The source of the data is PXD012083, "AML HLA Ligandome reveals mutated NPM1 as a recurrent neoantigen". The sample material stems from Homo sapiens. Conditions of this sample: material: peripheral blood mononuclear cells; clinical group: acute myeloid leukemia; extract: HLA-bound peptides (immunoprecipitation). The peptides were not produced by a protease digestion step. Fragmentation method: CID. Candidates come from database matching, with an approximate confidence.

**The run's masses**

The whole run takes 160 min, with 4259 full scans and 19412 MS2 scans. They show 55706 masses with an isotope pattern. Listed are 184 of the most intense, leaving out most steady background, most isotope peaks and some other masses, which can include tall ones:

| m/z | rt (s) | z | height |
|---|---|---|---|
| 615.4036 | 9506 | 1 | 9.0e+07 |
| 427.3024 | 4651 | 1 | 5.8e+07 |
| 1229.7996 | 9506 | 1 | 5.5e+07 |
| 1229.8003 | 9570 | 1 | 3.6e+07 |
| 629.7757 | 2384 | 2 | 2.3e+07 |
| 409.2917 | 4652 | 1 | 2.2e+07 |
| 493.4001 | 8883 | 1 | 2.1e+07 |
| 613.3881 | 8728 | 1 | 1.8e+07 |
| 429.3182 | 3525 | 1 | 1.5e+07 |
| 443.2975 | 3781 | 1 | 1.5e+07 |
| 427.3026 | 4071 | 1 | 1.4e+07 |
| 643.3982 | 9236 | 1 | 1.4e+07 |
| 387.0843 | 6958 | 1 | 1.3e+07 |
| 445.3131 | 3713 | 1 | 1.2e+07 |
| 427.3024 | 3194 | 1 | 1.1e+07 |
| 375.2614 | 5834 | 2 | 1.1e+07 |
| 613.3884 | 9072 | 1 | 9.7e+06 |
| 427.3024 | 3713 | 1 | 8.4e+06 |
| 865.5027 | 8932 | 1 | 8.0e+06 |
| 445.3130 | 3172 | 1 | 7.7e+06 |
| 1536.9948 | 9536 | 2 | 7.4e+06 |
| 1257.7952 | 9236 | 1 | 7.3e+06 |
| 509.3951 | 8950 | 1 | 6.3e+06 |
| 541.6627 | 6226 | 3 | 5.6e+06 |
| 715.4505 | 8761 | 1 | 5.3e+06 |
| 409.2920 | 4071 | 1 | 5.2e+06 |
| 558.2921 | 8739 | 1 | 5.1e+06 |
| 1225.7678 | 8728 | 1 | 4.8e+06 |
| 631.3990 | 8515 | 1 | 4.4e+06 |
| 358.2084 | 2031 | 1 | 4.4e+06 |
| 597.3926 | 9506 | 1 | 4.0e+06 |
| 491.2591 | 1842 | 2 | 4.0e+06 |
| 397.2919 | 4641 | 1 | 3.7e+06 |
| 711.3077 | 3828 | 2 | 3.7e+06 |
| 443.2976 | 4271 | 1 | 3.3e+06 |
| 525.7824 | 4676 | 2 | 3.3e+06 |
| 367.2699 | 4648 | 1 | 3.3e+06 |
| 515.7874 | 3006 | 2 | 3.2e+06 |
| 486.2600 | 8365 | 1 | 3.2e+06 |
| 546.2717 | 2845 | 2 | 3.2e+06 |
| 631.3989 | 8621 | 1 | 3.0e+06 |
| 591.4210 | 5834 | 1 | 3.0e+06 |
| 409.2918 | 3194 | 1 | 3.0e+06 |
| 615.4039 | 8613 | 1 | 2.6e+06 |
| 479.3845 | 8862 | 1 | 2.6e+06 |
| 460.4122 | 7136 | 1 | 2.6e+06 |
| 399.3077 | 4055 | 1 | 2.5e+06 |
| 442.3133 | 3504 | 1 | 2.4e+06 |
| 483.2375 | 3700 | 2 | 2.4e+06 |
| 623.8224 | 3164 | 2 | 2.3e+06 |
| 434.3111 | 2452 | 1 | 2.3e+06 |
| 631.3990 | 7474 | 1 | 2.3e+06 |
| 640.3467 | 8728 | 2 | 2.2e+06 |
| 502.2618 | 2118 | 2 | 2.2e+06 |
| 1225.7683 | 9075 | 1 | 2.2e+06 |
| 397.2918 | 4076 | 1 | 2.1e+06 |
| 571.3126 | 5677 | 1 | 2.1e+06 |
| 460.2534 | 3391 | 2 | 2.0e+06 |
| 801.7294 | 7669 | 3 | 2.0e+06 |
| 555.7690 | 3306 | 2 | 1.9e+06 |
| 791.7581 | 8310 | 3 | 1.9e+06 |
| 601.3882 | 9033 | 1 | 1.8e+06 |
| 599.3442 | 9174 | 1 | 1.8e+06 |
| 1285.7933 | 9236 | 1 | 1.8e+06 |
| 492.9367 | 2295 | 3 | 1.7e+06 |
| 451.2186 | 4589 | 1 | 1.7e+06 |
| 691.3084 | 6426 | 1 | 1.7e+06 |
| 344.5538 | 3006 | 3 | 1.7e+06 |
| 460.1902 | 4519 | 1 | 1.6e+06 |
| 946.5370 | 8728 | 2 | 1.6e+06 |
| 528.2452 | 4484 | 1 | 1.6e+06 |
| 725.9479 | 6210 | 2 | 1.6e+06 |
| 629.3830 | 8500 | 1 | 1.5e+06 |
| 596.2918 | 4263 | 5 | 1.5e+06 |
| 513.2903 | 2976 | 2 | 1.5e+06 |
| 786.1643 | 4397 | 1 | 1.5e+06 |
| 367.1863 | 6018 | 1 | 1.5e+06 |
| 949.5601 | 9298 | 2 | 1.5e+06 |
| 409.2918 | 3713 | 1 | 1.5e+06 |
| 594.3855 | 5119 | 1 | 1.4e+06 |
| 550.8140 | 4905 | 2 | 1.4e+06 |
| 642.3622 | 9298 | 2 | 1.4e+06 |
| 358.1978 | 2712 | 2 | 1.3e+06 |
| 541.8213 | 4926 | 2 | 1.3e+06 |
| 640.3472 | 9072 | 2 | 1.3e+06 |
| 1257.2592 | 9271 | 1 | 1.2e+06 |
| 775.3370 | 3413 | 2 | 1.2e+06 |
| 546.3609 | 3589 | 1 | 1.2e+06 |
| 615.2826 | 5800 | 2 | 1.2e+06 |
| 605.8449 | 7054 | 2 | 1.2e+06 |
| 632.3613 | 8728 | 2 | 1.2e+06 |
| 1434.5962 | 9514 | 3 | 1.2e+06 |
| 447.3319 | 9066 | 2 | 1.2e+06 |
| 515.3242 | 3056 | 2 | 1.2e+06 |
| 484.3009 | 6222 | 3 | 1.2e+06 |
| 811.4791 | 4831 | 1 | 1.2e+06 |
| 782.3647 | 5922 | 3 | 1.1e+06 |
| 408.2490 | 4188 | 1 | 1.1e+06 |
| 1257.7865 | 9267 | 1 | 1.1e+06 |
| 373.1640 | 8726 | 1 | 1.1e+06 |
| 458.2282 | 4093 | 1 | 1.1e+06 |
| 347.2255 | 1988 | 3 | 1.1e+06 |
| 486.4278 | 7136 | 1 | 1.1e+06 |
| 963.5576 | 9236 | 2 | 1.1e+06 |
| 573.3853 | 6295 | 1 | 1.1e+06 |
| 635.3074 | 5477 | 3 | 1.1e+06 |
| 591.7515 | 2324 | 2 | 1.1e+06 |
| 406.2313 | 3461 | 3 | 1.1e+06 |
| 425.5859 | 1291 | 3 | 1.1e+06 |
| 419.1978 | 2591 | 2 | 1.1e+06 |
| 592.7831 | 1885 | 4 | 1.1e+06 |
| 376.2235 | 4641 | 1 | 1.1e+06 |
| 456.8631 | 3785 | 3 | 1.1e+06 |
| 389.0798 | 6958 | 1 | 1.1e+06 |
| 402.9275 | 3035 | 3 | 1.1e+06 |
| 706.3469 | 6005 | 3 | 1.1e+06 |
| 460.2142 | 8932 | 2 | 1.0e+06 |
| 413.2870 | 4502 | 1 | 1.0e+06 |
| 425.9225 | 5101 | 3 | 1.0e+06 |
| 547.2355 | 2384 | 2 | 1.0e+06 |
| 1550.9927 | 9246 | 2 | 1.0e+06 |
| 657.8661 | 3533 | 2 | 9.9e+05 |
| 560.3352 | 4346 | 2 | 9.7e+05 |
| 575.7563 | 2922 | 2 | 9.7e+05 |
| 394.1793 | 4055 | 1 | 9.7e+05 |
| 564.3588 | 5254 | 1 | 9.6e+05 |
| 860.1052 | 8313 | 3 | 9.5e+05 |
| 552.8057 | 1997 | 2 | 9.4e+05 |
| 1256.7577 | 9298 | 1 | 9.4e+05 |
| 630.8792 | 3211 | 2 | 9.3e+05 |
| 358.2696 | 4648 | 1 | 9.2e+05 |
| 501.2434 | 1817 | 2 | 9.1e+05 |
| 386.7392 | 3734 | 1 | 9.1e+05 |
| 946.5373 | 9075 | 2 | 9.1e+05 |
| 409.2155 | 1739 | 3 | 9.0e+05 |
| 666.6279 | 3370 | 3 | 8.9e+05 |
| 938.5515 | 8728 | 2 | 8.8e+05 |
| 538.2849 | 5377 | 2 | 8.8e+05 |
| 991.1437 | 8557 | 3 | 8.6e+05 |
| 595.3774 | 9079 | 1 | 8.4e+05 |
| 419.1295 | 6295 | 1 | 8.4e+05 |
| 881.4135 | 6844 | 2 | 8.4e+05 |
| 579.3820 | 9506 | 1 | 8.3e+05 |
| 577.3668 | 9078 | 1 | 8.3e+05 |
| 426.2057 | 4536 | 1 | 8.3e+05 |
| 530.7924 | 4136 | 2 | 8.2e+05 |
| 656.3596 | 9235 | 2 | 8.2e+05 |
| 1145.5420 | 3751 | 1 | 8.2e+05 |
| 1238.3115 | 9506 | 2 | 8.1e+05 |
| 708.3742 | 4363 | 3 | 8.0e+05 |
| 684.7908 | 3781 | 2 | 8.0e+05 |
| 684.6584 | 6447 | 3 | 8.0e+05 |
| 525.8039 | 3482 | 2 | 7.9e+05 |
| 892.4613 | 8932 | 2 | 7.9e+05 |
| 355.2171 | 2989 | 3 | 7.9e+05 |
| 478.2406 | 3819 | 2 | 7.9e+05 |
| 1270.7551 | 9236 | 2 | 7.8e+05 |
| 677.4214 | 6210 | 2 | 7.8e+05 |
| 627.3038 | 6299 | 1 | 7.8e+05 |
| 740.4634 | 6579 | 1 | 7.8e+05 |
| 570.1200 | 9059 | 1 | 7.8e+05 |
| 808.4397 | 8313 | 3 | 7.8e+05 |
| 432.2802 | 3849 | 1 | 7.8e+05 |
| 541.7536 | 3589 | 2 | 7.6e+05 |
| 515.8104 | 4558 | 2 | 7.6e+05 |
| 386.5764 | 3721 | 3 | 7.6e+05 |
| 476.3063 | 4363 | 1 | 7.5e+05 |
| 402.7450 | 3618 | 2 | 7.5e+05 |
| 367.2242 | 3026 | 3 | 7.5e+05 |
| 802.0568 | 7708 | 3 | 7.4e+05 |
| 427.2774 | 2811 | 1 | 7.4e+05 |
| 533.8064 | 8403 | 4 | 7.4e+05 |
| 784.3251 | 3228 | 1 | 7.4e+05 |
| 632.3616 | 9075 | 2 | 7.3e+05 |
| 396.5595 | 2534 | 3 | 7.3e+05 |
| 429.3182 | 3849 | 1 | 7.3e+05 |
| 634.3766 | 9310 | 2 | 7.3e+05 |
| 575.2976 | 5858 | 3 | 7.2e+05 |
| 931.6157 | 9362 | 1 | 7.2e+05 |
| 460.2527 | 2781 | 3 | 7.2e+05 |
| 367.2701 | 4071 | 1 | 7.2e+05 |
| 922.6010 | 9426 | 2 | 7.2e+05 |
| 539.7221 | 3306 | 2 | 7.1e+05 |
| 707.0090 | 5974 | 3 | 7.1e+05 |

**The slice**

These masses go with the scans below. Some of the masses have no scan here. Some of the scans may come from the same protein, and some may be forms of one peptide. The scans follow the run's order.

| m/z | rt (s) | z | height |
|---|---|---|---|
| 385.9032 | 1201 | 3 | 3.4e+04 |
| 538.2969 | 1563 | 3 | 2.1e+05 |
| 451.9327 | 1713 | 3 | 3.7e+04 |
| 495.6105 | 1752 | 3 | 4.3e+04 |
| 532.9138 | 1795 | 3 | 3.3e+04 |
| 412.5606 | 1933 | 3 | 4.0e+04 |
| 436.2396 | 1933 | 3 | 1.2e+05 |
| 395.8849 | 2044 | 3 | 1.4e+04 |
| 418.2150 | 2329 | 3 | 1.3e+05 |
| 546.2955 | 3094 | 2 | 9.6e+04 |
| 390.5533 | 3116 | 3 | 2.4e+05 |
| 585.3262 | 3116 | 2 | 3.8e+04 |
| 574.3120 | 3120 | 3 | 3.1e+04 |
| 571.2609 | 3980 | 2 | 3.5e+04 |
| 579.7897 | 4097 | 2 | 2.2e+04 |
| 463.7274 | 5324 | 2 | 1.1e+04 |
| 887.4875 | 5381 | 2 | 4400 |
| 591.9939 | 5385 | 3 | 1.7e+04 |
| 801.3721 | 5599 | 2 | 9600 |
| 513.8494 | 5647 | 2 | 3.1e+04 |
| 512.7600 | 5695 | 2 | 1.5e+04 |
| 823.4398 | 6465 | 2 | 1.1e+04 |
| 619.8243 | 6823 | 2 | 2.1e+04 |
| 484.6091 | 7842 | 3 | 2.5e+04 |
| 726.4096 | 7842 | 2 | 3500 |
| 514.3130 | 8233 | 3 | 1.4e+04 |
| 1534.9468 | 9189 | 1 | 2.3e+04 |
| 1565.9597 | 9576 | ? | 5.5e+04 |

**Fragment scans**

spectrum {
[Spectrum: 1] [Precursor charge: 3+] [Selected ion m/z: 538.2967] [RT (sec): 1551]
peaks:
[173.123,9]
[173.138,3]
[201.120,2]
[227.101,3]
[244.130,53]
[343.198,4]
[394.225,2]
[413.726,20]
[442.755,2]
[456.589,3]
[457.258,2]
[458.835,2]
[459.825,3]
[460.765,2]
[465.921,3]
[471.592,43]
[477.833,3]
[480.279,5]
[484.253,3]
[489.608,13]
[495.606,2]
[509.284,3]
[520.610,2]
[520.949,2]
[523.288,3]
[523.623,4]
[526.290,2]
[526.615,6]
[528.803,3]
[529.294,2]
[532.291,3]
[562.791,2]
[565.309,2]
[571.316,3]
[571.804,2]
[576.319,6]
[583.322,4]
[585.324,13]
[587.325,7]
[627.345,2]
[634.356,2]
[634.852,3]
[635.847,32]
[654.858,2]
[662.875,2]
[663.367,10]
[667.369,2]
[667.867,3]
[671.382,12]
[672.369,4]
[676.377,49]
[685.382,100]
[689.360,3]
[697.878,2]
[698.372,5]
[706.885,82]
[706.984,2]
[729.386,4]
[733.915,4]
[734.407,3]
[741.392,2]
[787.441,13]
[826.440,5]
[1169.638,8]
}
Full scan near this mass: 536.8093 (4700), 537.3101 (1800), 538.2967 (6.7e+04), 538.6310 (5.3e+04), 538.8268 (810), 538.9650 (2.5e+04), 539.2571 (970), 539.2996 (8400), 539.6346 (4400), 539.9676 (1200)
Candidates:
1. SISGKRSAPGGGSKVPQ: 99%
From: Nucleophosmin (NPM1, P06748)
Assignments: b15++ (685.382), y15++ (706.885), y2+ (244.130), b15-H2O++ (676.377), y15+++ (471.592), b14++ (635.847), y9++ (413.726), b8+ (787.441), y14++ (663.367), y9+ (826.440), y15-NH3++ (698.372), b16++ (733.915), y3+ (343.198), y7+ (672.369), y8+ (729.386), y2-NH3+ (227.101), parent-H2O+++ (532.291), y11-NH3++ (484.253), y16+++ (509.284), y13++ (634.852), b2+ (201.120), b13-H2O++ (562.791), b8++ (394.225), y15-H2O++ (697.878), b13++ (571.804), b14-NH3++ (627.345), y14-NH3++ (654.858), b9++ (442.755)

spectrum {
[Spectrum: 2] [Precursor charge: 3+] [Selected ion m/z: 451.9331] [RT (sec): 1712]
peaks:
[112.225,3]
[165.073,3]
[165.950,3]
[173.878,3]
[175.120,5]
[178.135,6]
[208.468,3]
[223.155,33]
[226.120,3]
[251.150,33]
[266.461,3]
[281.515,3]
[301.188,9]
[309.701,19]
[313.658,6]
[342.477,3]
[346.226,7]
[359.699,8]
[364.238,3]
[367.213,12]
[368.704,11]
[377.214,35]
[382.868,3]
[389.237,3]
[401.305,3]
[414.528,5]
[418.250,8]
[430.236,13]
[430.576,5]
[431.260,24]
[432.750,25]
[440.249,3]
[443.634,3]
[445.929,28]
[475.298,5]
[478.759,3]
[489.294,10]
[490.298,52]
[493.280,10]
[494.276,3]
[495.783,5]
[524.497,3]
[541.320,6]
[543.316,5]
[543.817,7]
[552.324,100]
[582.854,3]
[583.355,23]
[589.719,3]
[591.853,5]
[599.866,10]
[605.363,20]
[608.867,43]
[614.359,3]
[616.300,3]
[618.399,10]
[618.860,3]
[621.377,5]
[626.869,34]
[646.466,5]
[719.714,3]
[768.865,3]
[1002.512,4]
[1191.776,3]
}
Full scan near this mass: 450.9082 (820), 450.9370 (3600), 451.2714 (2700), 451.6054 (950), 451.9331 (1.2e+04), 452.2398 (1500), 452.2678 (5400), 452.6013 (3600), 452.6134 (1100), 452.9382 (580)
Candidates:
1. HIIEKDKITTR: 99%
From: Proteasome subunit beta type-3 (PSMB3, P49720)
Assignments: y9++ (552.324), y4+ (490.298), y10++ (608.867), y3+ (377.214), b2+ (251.150), a2+ (223.155), parent-H2O+++ (445.929), b7++ (432.750), y7++ (431.260), y5++ (309.701), y6++ (367.213), b6++ (368.704), b4+ (493.280), y5+ (618.399), b8++ (489.294), y10-H2O++ (599.866), y5-NH3++ (301.188), b6-H2O++ (359.699), b3-H2O+ (346.226), y9-NH3++ (543.817), y9-H2O++ (543.316), y8++ (495.783), b5+ (621.377), y1+ (175.120), b3+ (364.238)

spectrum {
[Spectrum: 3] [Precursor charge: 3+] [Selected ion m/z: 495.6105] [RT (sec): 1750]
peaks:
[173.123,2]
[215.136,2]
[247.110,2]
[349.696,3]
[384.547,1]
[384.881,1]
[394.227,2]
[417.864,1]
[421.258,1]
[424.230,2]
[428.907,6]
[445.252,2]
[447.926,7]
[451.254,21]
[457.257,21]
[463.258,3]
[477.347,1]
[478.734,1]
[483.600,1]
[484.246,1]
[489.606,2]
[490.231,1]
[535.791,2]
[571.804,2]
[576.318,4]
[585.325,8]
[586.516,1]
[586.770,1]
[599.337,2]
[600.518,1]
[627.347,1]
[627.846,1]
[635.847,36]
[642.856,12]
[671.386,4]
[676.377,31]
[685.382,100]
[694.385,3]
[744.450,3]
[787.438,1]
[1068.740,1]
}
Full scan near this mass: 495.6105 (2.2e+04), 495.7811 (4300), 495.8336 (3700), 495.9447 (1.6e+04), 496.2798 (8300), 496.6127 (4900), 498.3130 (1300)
Compared with scan 1, the neutral mass is about 128.06 Da lighter. Shared peaks include that scan's b8+, b8++, b13++, b14++ and b15++. Shifted by that mass, divided by the ion's charge: scan 1's y3+ to 215.136 (y2+ here), y9++ to 349.696 (y8++ here), y14++ to 599.337 (y13++ here), y15++ to 642.856 (y14++ here), y15+++ to 428.907 (y14+++ here).
Candidates:
1. SISGKRSAPGGGSKVP: 90%
From: Nucleophosmin (NPM1, P06748)
Assignments: b15++ (685.382), b14++ (635.847), b15-H2O++ (676.377), y14++ (642.856), y14+++ (428.907), y8++ (349.696), y13++ (599.337), b13++ (571.804), parent-H2O+++ (489.606), y2+ (215.136), b8++ (394.227), b8+ (787.438)

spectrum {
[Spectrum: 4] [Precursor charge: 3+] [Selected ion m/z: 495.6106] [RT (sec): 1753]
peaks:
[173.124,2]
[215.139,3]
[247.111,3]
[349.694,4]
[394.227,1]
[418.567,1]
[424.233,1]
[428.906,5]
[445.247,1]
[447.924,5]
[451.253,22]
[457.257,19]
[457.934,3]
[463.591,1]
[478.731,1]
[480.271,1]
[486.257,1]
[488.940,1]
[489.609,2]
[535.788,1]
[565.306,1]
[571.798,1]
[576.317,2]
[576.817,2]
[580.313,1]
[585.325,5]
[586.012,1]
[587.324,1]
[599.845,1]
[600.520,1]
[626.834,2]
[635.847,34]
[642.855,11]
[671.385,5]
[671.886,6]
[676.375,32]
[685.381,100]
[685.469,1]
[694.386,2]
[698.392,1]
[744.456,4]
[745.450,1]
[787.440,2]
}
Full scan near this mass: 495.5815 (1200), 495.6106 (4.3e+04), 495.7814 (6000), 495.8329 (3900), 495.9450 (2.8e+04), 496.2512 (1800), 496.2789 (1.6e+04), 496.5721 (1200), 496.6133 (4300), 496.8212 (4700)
Same precursor as scan 3 and at about the same time. Recurring here: that scan's b8++, b13++, b14++, b15++, y2+, y8++, y14++ and y14+++.
Candidates:
1. SISGKRSAPGGGSKVP: 90%
From: Nucleophosmin (NPM1, P06748)
Assignments: b15++ (685.381), b14++ (635.847), b15-H2O++ (676.375), y14++ (642.855), y14+++ (428.906), y8++ (349.694), y2+ (215.139), b8+ (787.440), parent-H2O+++ (489.609), b14-H2O++ (626.834), y8+ (698.392), b13++ (571.798), b8++ (394.227)

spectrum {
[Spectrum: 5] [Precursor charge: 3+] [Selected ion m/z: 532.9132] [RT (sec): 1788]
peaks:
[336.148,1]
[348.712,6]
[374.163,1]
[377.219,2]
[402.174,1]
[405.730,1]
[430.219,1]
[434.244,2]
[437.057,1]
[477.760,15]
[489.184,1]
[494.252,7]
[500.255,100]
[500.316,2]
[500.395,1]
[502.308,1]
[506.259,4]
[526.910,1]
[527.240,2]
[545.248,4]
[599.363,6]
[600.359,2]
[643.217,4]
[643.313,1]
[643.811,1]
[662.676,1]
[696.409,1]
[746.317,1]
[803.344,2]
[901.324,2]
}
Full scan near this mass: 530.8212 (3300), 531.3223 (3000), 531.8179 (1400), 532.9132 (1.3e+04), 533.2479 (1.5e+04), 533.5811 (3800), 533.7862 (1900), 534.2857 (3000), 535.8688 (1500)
Candidates:
1. AKAAVGPTGGGGGGDFDY: 60%
From: CCAAT/enhancer-binding protein alpha (CEBPA, P49715), if the peptide is right
Assignments: b8++ (348.712), b11++ (434.244), y10+ (901.324), parent-NH3+++ (527.240), b9++ (377.219), b10++ (405.730), parent-H2O+++ (526.910), b8+ (696.409)

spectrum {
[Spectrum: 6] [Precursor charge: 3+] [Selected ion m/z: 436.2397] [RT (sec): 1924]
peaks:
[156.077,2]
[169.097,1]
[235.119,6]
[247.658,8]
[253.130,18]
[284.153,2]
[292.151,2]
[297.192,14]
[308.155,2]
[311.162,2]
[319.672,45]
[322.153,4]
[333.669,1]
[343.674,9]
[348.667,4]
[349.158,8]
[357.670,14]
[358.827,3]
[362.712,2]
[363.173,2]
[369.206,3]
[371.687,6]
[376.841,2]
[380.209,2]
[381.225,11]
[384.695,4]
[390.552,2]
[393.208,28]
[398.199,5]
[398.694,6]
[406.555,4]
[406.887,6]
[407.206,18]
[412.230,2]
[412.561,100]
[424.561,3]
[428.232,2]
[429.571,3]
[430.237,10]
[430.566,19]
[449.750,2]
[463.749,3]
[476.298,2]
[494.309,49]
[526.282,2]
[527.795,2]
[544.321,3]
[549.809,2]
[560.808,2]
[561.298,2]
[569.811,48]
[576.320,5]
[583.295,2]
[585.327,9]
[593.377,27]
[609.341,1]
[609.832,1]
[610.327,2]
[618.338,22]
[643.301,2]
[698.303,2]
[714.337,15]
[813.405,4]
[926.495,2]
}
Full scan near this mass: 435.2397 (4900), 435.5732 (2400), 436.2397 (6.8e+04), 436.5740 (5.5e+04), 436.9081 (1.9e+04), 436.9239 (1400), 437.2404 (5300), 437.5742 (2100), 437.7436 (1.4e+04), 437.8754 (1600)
Candidates:
1. APSRNGMVLKPH: 99%
From: Large ribosomal subunit protein eL13 (RPL13, P26373)
Assignments: y11+++ (412.561), y4+ (494.309), y10++ (569.811), y5+ (593.377), y11++ (618.338), parent-NH3+++ (430.566), b8++ (407.206), y2+ (253.130), b7+ (714.337), b7++ (357.670), y5++ (297.192), y3+ (381.225), parent-H2O+++ (430.237), b7-NH3++ (349.158), y4++ (247.658), b8-NH3++ (398.694), y2-H2O+ (235.119), b11++ (576.320), b8-H2O++ (398.199), b8+ (813.405), b7-H2O++ (348.667), b9++ (463.749), b4+ (412.230), b6+ (583.295), y1+ (156.077), b9+ (926.495), y10+++ (380.209), int PSRNGM (643.301), b10++ (527.795), y6++ (362.712), y10-H2O++ (560.808), y10-NH3++ (561.298), b6++ (292.151), y4-H2O+ (476.298), b2+ (169.097)

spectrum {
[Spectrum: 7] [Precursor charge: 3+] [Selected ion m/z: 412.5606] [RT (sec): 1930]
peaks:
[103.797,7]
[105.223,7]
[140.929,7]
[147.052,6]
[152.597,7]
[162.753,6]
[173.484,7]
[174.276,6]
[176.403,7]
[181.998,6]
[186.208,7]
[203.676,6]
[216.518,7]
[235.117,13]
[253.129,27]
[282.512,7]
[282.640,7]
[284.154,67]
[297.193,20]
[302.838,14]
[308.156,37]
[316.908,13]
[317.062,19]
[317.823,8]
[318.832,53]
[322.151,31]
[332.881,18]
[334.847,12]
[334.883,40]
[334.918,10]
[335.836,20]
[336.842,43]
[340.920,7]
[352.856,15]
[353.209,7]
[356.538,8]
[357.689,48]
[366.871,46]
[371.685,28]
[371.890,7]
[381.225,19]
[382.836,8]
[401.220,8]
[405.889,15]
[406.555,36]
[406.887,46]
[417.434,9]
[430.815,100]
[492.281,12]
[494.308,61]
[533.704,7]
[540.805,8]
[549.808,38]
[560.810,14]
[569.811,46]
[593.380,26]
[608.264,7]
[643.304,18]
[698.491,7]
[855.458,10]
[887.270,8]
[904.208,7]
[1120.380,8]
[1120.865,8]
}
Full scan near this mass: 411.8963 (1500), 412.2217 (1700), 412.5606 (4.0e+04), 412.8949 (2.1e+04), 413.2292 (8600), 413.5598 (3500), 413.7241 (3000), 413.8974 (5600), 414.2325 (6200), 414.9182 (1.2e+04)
Against scan 6, this peptide measures about 71.04 Da lighter. The peaks in common include that scan's y2+, y3+, y4+, y5+, y5++ and y10++. Shifted by that mass, divided by the ion's charge: scan 6's b7+ to 643.304 (b6+ here), b7++ to 322.151 (b6++ here), b8++ to 371.685 (b7++ here), b9+ to 855.458 (b8+ here), b10++ to 492.281 (b9++ here).
Candidates:
1. PSRNGMVLKPH: 99%
From: Large ribosomal subunit protein eL13 (RPL13, P26373)
Assignments: y4+ (494.308), y10++ (569.811), parent-NH3+++ (406.887), parent-H2O+++ (406.555), b6++ (322.151), b7++ (371.685), y2+ (253.129), y5+ (593.380), y5++ (297.193), y3+ (381.225), b6+ (643.304), y10-H2O++ (560.810), y2-H2O+ (235.117), b9++ (492.281), b8+ (855.458), b10++ (540.805), int GMVL (401.220)

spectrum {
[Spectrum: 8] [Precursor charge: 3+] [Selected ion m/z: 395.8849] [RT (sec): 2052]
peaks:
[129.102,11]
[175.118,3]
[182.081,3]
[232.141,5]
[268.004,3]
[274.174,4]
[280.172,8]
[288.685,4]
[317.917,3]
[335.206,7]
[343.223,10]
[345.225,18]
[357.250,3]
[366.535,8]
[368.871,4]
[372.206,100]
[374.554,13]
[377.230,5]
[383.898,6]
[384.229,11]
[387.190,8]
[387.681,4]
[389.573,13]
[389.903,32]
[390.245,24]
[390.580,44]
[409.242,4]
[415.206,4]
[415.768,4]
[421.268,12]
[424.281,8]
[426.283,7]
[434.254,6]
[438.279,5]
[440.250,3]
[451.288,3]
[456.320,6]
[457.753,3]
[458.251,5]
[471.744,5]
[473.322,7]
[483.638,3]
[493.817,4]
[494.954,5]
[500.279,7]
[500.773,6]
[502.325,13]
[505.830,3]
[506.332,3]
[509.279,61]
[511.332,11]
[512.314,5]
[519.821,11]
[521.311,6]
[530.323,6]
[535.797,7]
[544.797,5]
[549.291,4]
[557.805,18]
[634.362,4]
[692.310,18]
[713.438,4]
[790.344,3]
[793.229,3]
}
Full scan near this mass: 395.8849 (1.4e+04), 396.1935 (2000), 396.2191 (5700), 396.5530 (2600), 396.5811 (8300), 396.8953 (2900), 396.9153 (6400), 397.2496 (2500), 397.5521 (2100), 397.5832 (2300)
Against scan 6, this peptide measures about 121.06 Da lighter. Shifted by that mass, divided by the ion's charge: that scan's y10++ to 509.279 (y9++ here), y11++ to 557.805 (y10++ here), y11+++ to 372.206 (y10+++ here).
Candidates:
1. APSRNGM(+15.99)VLKP: 99%
From: Large ribosomal subunit protein eL13 (RPL13, P26373)
Assignments: y10+++ (372.206), y9++ (509.279), y10++ (557.805), parent-CH4SO+++ (374.554), y9-H2O++ (500.279), b10++ (535.797), y9-NH3++ (500.773), y4+ (456.320), b9++ (471.744), b8++ (415.206), y10-NH3++ (549.291), y3+ (357.250)

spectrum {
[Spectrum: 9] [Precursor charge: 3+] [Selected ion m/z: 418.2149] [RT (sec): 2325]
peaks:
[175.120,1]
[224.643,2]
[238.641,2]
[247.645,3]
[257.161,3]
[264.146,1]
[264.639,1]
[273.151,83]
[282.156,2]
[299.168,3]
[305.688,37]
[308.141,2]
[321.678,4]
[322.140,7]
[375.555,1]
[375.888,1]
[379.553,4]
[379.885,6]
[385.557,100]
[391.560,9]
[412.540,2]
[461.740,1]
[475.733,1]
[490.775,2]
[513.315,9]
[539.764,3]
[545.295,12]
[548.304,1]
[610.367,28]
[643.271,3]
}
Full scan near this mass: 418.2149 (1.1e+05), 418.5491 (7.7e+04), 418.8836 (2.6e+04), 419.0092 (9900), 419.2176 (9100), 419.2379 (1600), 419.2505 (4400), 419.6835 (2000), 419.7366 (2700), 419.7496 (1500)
Candidates:
1. PGEGGTGSPGPALR: 60%
From: Receptor-type tyrosine-protein phosphatase mu (PTPRM, P28827), if the peptide is right
Assignments: y6++ (305.688), y6+ (610.367), y5+ (513.315), b8+ (643.271), y5++ (257.161), parent-NH3+++ (412.540), y1+ (175.120)

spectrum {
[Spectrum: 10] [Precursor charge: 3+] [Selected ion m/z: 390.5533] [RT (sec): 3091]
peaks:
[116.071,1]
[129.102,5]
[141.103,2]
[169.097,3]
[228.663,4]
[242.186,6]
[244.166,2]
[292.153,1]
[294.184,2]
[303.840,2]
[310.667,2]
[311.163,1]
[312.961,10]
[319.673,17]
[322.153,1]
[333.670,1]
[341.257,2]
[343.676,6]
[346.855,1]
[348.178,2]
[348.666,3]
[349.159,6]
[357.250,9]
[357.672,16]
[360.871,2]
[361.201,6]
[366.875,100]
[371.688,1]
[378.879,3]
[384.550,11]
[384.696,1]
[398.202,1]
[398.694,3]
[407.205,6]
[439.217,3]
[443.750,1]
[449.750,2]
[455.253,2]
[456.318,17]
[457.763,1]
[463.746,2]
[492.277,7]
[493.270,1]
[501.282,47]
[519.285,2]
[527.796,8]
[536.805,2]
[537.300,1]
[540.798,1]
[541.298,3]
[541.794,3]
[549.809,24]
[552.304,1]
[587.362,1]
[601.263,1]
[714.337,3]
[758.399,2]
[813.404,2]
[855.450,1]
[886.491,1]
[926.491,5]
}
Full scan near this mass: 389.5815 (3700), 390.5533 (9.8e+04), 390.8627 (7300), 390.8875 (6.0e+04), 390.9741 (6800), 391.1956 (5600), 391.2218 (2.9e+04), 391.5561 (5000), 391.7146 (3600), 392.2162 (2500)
Against scan 8, this peptide measures about 15.99 Da lighter. The peaks in common include scan 8's y3+ and y4+. Moved by the same mass, divided by the ion's charge: scan 8's b8++ to 407.205, b9++ to 463.746, b10++ to 527.796, y9++ to 501.282, y10++ to 549.809.
Candidates:
1. APSRNGMVLKP: 99%
From: Large ribosomal subunit protein eL13 (RPL13, P26373)
Assignments: y10+++ (366.875), y9++ (501.282), y10++ (549.809), y4+ (456.318), b7++ (357.672), parent-H2O+++ (384.550), y3+ (357.250), b10++ (527.796), y9-H2O++ (492.277), int LK (242.186), b7-NH3++ (349.159), b8++ (407.205), b9+ (926.491), y4++ (228.663), b7-H2O++ (348.666), y10-NH3++ (541.298), b8-NH3++ (398.694), b2+ (169.097), b7+ (714.337), y2+ (244.166), b8+ (813.404), a2+ (141.103), b9++ (463.746), int VLK (341.257), y5++ (294.184), b10-NH3++ (519.285), y1+ (116.071), b6++ (292.153), y5+ (587.362), b8-H2O++ (398.202), y10-H2O++ (540.798), y8++ (457.763)

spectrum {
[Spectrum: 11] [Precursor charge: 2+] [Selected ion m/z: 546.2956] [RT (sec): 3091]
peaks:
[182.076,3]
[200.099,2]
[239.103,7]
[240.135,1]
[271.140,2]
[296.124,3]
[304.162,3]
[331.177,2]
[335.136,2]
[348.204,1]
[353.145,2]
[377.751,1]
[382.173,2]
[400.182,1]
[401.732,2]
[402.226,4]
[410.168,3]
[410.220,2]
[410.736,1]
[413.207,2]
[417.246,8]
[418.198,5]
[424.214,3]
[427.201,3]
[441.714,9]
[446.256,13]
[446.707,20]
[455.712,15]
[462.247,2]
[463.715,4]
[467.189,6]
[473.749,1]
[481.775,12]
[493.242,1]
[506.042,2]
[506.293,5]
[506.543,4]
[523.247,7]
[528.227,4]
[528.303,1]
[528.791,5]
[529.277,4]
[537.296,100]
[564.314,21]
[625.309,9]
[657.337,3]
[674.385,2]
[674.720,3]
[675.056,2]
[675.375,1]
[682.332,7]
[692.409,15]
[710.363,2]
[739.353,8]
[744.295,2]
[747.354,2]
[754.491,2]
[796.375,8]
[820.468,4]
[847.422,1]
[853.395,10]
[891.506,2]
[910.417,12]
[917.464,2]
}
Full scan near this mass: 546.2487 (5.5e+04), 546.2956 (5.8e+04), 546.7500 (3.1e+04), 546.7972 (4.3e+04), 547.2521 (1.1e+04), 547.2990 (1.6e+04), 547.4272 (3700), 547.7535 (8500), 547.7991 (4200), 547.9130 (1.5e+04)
Candidates:
1. EAAQKFLER: 99%
From: Importin subunit beta-1 (KPNB1, Q14974)
Assignments: parent-H2O++ (537.296), y4+ (564.314), y5+ (692.409), y7++ (446.256), y8++ (481.775), y3+ (417.246), y6+ (820.468), y6-NH3++ (402.226), y2+ (304.162), b6-H2O+ (657.337), y6-H2O++ (401.732), b4-H2O+ (382.173), y7+ (891.506), int AAQ (271.140), b4+ (400.182), y6++ (410.736)

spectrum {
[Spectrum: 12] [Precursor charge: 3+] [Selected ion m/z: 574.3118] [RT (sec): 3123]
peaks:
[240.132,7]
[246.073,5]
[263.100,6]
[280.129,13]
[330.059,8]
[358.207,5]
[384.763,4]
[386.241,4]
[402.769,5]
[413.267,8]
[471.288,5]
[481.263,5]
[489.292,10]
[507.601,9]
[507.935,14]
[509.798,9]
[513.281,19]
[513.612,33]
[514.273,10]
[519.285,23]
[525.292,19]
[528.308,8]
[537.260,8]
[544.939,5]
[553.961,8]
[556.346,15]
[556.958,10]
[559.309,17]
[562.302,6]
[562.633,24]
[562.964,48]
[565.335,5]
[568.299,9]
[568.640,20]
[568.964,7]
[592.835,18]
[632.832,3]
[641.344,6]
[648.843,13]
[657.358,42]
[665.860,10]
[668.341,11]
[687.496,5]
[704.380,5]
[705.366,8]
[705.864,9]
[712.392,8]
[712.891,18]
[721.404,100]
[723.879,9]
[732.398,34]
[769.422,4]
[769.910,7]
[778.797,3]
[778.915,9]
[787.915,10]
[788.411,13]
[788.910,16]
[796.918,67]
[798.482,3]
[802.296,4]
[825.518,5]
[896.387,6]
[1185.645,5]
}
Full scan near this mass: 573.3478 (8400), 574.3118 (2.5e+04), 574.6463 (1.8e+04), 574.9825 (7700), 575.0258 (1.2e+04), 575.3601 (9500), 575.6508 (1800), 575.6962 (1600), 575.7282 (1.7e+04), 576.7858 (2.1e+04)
Candidates:
1. KEKARVITEEEKNF: 99%
From: Large ribosomal subunit protein eL13 (RPL13, P26373)
Assignments: b12++ (721.404), y13++ (796.918), b11++ (657.358), y12++ (732.398), parent-NH3+++ (568.640), b10++ (592.835), b12-NH3++ (712.891), y13-NH3++ isotope (788.910), y13-NH3++ (788.411), y2+ (280.129), b11-NH3++ (648.843), y11++ (668.341), y13-H2O++ (787.915), parent-H2O+++ (568.299), y12-NH3++ (723.879), b9++ (528.308), b7++ (413.267), b12-H2O++ (712.392), y4+ (537.260), b2-H2O+ (240.132), b13-NH3++ (769.910), y2-NH3+ (263.100), y7+ (896.387), b7+ (825.518), b3+ (386.241), b13-H2O++ (769.422), y10++ (632.832)

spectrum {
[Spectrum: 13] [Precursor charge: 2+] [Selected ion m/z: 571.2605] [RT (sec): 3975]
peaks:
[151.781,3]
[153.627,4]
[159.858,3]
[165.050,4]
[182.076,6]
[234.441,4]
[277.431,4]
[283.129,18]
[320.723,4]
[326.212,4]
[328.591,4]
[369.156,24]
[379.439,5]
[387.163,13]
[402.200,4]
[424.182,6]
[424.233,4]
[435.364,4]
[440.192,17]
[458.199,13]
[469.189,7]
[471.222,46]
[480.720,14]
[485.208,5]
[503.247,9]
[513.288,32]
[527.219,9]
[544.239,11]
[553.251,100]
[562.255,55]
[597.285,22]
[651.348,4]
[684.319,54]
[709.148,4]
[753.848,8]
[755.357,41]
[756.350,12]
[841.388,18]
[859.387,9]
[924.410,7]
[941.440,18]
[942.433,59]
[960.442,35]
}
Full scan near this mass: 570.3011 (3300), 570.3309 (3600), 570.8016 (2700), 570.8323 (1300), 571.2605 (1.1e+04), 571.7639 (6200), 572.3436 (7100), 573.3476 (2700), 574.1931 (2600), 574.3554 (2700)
Candidates:
1. EAWASKDATY: 99%
From: DNA replication licensing factor MCM7 (MCM7, P33993)
Assignments: b9-H2O+ (942.433), parent-H2O++ (562.255), y6+ (684.319), y8++ (471.222), y7+ (755.357), b9+ (960.442), b3-H2O+ (369.156), y5+ (597.285), b8-H2O+ (841.388), y2+ (283.129), y8+ (941.440), b4-H2O+ (440.192), b9++ (480.720), b3+ (387.163), b4+ (458.199), b5-H2O+ (527.219), b8+ (859.387), y8-NH3+ (924.410), y4+ (469.189), int ASKD (402.200)

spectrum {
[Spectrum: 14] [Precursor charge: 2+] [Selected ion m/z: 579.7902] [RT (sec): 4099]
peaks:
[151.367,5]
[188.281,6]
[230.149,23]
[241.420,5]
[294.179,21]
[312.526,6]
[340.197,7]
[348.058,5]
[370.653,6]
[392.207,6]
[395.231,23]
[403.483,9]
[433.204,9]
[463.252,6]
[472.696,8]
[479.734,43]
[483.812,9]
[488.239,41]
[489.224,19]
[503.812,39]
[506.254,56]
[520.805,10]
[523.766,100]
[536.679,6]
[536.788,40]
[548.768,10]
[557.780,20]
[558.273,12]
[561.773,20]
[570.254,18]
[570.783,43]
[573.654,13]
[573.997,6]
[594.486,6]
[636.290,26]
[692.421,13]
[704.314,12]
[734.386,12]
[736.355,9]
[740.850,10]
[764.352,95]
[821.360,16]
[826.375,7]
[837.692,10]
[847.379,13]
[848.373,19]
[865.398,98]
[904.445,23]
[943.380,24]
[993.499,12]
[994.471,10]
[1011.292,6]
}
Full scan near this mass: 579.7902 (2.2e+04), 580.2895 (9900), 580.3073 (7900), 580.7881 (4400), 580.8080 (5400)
Candidates:
1. TRCQFQTKF: 90%
From: Golgin subfamily A member 7 (GOLGA7, Q7Z5G4)
Assignments: b7+ (865.398), b6+ (764.352), y4-NH3+ (506.254), parent-H2O++ (570.783), b8-H2O++ (488.239), b5+ (636.290), int TK (230.149), y3+ (395.231), y2+ (294.179), b7-NH3+ (848.373), b4+ (489.224), b7-H2O+ (847.379), b8+ (993.499), b7++ (433.204), a6+ (736.355)

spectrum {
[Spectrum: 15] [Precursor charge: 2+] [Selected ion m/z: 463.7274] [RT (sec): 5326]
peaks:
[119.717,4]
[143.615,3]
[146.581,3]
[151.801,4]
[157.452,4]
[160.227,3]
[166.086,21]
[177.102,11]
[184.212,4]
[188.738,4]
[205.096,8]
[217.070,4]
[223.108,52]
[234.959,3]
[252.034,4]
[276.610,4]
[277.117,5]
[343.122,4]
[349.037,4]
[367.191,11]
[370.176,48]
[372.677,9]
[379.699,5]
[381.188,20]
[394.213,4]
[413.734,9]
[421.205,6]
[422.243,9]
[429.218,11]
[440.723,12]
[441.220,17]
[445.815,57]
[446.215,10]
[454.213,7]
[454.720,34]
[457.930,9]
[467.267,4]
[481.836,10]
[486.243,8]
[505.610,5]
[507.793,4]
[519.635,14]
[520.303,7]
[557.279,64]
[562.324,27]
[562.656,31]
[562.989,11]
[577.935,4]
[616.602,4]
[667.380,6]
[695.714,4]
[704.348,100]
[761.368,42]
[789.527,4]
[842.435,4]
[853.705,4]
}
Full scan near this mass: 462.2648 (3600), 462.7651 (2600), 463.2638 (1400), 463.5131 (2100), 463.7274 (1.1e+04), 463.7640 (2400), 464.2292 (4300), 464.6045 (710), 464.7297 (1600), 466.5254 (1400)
Candidates:
1. SRNAGAFGF: 98%
From: Protein diaphanous homolog 1 (DIAPH1, O60610)
Assignments: b7+ (704.348), b6+ (557.279), y2+ (223.108), y3+ (370.176), b8+ (761.368), parent-H2O++ (454.720), y1+ (166.086), b8++ (381.188), b4+ (429.218), b8-NH3++ (372.677), b5+ (486.243), y2-H2O+ (205.096)

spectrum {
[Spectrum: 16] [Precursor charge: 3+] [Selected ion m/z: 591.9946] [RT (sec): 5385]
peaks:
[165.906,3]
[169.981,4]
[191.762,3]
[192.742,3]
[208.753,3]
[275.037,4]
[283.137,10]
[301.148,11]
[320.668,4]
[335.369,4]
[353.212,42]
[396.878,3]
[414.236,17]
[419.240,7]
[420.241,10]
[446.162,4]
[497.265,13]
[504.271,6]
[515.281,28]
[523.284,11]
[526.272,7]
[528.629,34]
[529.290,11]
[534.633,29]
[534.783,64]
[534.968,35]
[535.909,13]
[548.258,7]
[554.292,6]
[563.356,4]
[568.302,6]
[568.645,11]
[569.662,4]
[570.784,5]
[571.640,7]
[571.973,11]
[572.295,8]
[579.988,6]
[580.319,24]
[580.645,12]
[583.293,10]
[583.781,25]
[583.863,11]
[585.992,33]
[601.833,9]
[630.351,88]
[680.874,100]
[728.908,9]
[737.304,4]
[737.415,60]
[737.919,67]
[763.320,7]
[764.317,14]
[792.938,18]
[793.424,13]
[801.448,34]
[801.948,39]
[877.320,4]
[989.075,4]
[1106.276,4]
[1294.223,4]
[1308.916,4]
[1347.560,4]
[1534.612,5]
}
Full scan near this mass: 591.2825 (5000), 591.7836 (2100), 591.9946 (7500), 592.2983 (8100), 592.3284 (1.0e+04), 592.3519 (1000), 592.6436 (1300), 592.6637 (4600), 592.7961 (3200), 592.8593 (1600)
Candidates:
1. ATQLTGPVMPVRNVYK: 90%
From: Large ribosomal subunit protein eL13 (RPL13, P26373)
Assignments: y12++ (680.874), y11++ (630.351), y13++ isotope (737.919), y13++ (737.415), y14++ isotope (801.948), y14+++ isotope (534.968), y14++ (801.448), parent-H2O+++ (585.992), y14+++ (534.633), b5+ (515.281), y14-NH3++ (792.938), b4+ (414.236), b5-H2O+ (497.265), b3+ (301.148), y4+ (523.284), b3-H2O+ (283.137), y13-NH3++ (728.908), y10++ (601.833), b6+ (572.295), b6-H2O+ (554.292)

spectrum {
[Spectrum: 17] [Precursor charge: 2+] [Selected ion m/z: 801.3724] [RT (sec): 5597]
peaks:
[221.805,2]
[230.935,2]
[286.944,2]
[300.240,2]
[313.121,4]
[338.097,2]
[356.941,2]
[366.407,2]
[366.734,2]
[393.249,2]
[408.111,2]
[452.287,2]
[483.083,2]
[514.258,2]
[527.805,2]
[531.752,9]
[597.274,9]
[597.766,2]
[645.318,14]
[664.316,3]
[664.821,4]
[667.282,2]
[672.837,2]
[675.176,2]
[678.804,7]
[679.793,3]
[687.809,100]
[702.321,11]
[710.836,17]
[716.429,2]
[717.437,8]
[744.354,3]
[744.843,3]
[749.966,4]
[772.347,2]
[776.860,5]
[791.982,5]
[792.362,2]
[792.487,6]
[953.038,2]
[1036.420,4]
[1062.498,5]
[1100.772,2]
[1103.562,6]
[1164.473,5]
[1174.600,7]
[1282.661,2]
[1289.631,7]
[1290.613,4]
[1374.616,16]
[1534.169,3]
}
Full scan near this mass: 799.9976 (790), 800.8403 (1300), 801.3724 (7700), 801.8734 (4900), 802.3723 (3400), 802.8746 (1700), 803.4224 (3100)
Candidates:
1. NLPLQNNHTAADMY: 99%
From: Retinoblastoma-associated protein (RB1, P06400)
Assignments: y12++ (687.809), b13++ (710.836), y12+ (1374.616), b12++ (645.318), b13-NH3++ (702.321), b11+ (1174.600), b12+ (1289.631), y12-H2O++ (678.804), b10+ (1103.562), y10+ (1164.473), y9+ (1036.420), y2+ (313.121), y13++ (744.354), int LPLQ (452.287), parent-H2O++ (792.362)

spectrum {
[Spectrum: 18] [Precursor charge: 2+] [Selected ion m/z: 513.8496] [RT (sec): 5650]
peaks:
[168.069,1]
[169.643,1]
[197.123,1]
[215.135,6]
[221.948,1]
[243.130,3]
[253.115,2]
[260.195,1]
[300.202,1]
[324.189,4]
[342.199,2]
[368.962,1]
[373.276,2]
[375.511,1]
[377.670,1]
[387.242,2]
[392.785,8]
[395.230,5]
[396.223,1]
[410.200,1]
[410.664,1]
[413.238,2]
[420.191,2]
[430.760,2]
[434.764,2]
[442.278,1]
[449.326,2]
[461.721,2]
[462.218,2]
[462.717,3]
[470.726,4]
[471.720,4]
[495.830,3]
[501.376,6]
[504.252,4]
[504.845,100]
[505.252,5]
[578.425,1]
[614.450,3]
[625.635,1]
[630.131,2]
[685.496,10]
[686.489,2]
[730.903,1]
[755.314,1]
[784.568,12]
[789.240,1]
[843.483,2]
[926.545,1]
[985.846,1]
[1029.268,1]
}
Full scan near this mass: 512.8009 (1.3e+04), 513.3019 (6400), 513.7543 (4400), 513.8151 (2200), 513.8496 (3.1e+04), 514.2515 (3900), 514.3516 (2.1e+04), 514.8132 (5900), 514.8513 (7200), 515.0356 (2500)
Candidates:
1. EIVAIKILK: 70%
2. ELVAIKIIK: 30%
I/L variants: identical fragment masses.
From: Homeodomain-interacting protein kinase 1 (HIPK1, Q86Z02) (or a close relative)
Assignments for the leading candidate: parent-H2O++ (504.845), y7+ (784.568), y6+ (685.496), y7++ (392.785), y4+ (501.376), a2+ (215.135), b4-H2O+ (395.230), b3-H2O+ (324.189), b2+ (243.130), y5+ (614.450), y8++ (449.326), y3+ (373.276), b3+ (342.199), b4+ (413.238), y2+ (260.195)

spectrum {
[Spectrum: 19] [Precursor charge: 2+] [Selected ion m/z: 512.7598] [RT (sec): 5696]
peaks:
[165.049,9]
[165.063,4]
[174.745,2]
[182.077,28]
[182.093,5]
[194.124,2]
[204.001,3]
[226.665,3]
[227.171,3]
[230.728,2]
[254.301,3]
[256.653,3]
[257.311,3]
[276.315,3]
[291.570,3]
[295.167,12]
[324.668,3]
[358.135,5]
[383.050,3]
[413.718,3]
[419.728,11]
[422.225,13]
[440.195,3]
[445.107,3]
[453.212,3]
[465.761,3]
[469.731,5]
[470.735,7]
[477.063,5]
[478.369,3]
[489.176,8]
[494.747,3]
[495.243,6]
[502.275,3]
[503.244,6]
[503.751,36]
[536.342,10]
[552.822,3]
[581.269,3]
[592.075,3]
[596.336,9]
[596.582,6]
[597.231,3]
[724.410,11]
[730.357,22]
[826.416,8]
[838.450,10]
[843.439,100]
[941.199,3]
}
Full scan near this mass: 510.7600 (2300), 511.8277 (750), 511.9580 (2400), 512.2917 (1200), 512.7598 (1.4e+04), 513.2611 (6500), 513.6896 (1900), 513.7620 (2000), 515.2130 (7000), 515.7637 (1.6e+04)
Candidates:
1. DANGMKILY: 99%
From: Cytosolic carboxypeptidase 1 (AGTPBP1, Q9UPW5)
Assignments: b8+ (843.439), parent-H2O++ (503.751), b7+ (730.357), b8++ (422.225), y2+ (295.167), y6+ (724.410), y7++ (419.728), y7+ (838.450), y4+ (536.342), b5+ (489.176), b8-NH3+ (826.416), b4+ (358.135)

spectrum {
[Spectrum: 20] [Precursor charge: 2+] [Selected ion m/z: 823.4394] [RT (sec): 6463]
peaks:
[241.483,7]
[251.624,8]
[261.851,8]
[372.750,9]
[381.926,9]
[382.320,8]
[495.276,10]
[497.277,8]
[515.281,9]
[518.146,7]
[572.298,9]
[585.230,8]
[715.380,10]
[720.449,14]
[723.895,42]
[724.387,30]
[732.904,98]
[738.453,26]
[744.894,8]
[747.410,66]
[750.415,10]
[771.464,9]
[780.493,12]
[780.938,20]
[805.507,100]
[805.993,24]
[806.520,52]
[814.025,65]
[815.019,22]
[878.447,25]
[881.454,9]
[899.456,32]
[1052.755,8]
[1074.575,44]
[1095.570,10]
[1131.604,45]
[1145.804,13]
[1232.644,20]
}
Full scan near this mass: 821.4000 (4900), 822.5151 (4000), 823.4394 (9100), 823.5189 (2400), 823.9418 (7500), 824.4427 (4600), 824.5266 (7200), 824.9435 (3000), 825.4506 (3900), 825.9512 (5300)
Candidates:
1. ATQLTGPVMPVRNVY: 99%
From: Large ribosomal subunit protein eL13 (RPL13, P26373)
Assignments: b14++ (732.904), y6+ (747.410), y10+ (1131.604), y9+ (1074.575), b14-H2O++ (723.895), b9+ (899.456), b14-NH3++ (724.387), y7+ (878.447), y11+ (1232.644), b11+ (1095.570), b8-H2O+ (750.415), b9-H2O+ (881.454), b5+ (515.281), b6+ (572.298), b5-H2O+ (497.277)

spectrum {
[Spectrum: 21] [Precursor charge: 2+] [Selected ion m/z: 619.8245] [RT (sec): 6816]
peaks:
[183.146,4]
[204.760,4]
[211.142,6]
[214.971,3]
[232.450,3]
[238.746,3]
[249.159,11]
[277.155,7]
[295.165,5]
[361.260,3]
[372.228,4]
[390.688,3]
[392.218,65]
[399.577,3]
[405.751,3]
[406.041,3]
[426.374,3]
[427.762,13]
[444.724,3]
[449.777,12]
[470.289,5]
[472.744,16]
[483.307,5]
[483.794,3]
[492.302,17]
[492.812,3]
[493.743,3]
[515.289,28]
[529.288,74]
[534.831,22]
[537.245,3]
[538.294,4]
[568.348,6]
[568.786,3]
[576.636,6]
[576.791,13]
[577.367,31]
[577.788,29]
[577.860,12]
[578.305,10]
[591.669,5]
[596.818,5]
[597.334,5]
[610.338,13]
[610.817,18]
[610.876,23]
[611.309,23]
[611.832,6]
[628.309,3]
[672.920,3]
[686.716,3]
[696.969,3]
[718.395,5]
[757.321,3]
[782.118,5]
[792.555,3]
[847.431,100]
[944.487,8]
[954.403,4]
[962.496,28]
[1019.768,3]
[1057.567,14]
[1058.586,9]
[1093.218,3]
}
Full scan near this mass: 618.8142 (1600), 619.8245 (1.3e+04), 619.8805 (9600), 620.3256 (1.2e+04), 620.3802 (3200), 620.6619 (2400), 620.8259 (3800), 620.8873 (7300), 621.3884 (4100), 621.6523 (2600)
Candidates:
1. YLDGRLEPLY: 98%
From: CCAAT/enhancer-binding protein alpha (CEBPA, P49715)
Assignments: b7+ (847.431), b9++ (529.288), y3+ (392.218), y8+ (962.496), parent-NH3++ (611.309), parent-H2O++ (610.817), b8++ (472.744), b9+ (1057.567), a2+ (249.159), b8+ (944.487), b2+ (277.155), int PL (211.142), b6+ (718.395), y2+ (295.165), y9++ (538.294)

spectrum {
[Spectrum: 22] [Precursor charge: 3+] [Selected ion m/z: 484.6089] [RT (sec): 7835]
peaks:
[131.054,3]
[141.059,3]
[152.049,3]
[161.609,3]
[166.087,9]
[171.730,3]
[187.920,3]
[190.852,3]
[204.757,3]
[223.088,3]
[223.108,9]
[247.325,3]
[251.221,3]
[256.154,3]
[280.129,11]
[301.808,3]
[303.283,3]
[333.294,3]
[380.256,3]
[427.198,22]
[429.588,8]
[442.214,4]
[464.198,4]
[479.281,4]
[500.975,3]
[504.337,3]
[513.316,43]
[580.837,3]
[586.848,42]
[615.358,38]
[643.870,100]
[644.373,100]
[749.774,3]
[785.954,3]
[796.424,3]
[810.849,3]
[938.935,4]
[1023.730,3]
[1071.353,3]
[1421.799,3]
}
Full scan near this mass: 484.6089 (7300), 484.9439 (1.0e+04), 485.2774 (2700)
Candidates:
1. SRNLRTALIFGGF: 90%
From: Small integral membrane protein 20 (SMIM20, Q8N5G0)
Assignments: b12++ isotope (644.373), b12++ (643.870), b9++ (513.316), b10++ (586.848), b11++ (615.358), y4+ (427.198), y3+ (280.129), y2+ (223.108), y1+ (166.087)

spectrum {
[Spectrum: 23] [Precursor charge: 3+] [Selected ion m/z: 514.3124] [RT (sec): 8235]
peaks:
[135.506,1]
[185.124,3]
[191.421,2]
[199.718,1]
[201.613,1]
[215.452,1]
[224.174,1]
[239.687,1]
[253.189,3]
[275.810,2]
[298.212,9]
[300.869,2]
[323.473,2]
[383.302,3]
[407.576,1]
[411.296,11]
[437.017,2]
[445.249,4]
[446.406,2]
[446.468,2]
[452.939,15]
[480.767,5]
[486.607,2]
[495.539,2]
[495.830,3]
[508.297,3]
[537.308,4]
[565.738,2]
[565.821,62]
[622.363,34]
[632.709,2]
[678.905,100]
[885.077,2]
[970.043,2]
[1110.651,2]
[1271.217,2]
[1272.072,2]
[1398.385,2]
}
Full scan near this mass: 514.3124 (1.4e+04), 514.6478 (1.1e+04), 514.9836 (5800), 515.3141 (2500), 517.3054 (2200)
Candidates:
1. AILLGLAVTAMKSRP: 90%
From: HIG1 domain family member 2A, mitochondrial (HIGD2A, Q9BW72)
Assignments: y13++ (678.905), y11++ (565.821), y12++ (622.363), y13+++ (452.939), b4+ (411.296), b3+ (298.212), y9++ (480.767), y8++ (445.249), y10++ (537.308), a4+ (383.302)

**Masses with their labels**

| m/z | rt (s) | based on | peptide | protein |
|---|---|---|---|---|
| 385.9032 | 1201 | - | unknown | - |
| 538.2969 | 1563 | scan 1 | SISGKRSAPGGGSKVPQ | NPM1 |
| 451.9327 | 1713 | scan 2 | HIIEKDKITTR | PSMB3 |
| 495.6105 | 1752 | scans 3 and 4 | SISGKRSAPGGGSKVP | NPM1 |
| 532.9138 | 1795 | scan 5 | AKAAVGPTGGGGGGDFDY (uncertain) | CEBPA, if the peptide is right |
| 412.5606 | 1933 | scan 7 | PSRNGMVLKPH | RPL13 |
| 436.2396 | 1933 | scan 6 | APSRNGMVLKPH | RPL13 |
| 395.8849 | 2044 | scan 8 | APSRNGM(+15.99)VLKP | RPL13 |
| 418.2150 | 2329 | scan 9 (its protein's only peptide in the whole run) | PGEGGTGSPGPALR (uncertain) | PTPRM, if the peptide is right (rests on one peptide) |
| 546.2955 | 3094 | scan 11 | EAAQKFLER | KPNB1 |
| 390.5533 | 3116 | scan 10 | APSRNGMVLKP | RPL13 |
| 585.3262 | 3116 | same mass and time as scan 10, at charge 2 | APSRNGMVLKP | RPL13 |
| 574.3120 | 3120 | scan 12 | KEKARVITEEEKNF | RPL13 |
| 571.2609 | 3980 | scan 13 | EAWASKDATY | MCM7 |
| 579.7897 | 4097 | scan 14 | TRCQFQTKF | GOLGA7 |
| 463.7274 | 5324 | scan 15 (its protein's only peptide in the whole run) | SRNAGAFGF | DIAPH1 (rests on one peptide) |
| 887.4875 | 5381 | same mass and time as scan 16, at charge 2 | ATQLTGPVMPVRNVYK | RPL13 |
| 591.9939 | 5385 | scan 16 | ATQLTGPVMPVRNVYK | RPL13 |
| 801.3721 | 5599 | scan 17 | NLPLQNNHTAADMY | RB1 |
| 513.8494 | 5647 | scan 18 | EIVAIKILK (I or L uncertain) | HIPK1 (or a close relative) |
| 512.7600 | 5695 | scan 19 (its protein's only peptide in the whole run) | DANGMKILY | AGTPBP1 (rests on one peptide) |
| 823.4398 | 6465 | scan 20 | ATQLTGPVMPVRNVY | RPL13 |
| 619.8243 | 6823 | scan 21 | YLDGRLEPLY | CEBPA |
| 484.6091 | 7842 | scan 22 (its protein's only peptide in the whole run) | SRNLRTALIFGGF | SMIM20 (rests on one peptide) |
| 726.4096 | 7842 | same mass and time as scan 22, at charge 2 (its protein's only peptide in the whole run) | SRNLRTALIFGGF | SMIM20 (rests on one peptide) |
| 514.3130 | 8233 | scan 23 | AILLGLAVTAMKSRP | HIGD2A |
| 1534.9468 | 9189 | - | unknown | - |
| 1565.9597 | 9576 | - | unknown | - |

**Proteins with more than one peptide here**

- Scans 1, 3 and 4: 2 peptides of Nucleophosmin (NPM1, P06748). These scans cover residues 137-153 of its 294 residues.
- Scans 6, 7, 8, 10, 12, 16 and 20: 6 peptides of Large ribosomal subunit protein eL13 (RPL13, P26373). These scans cover residues 2-13 and 147-176 of its 211 residues.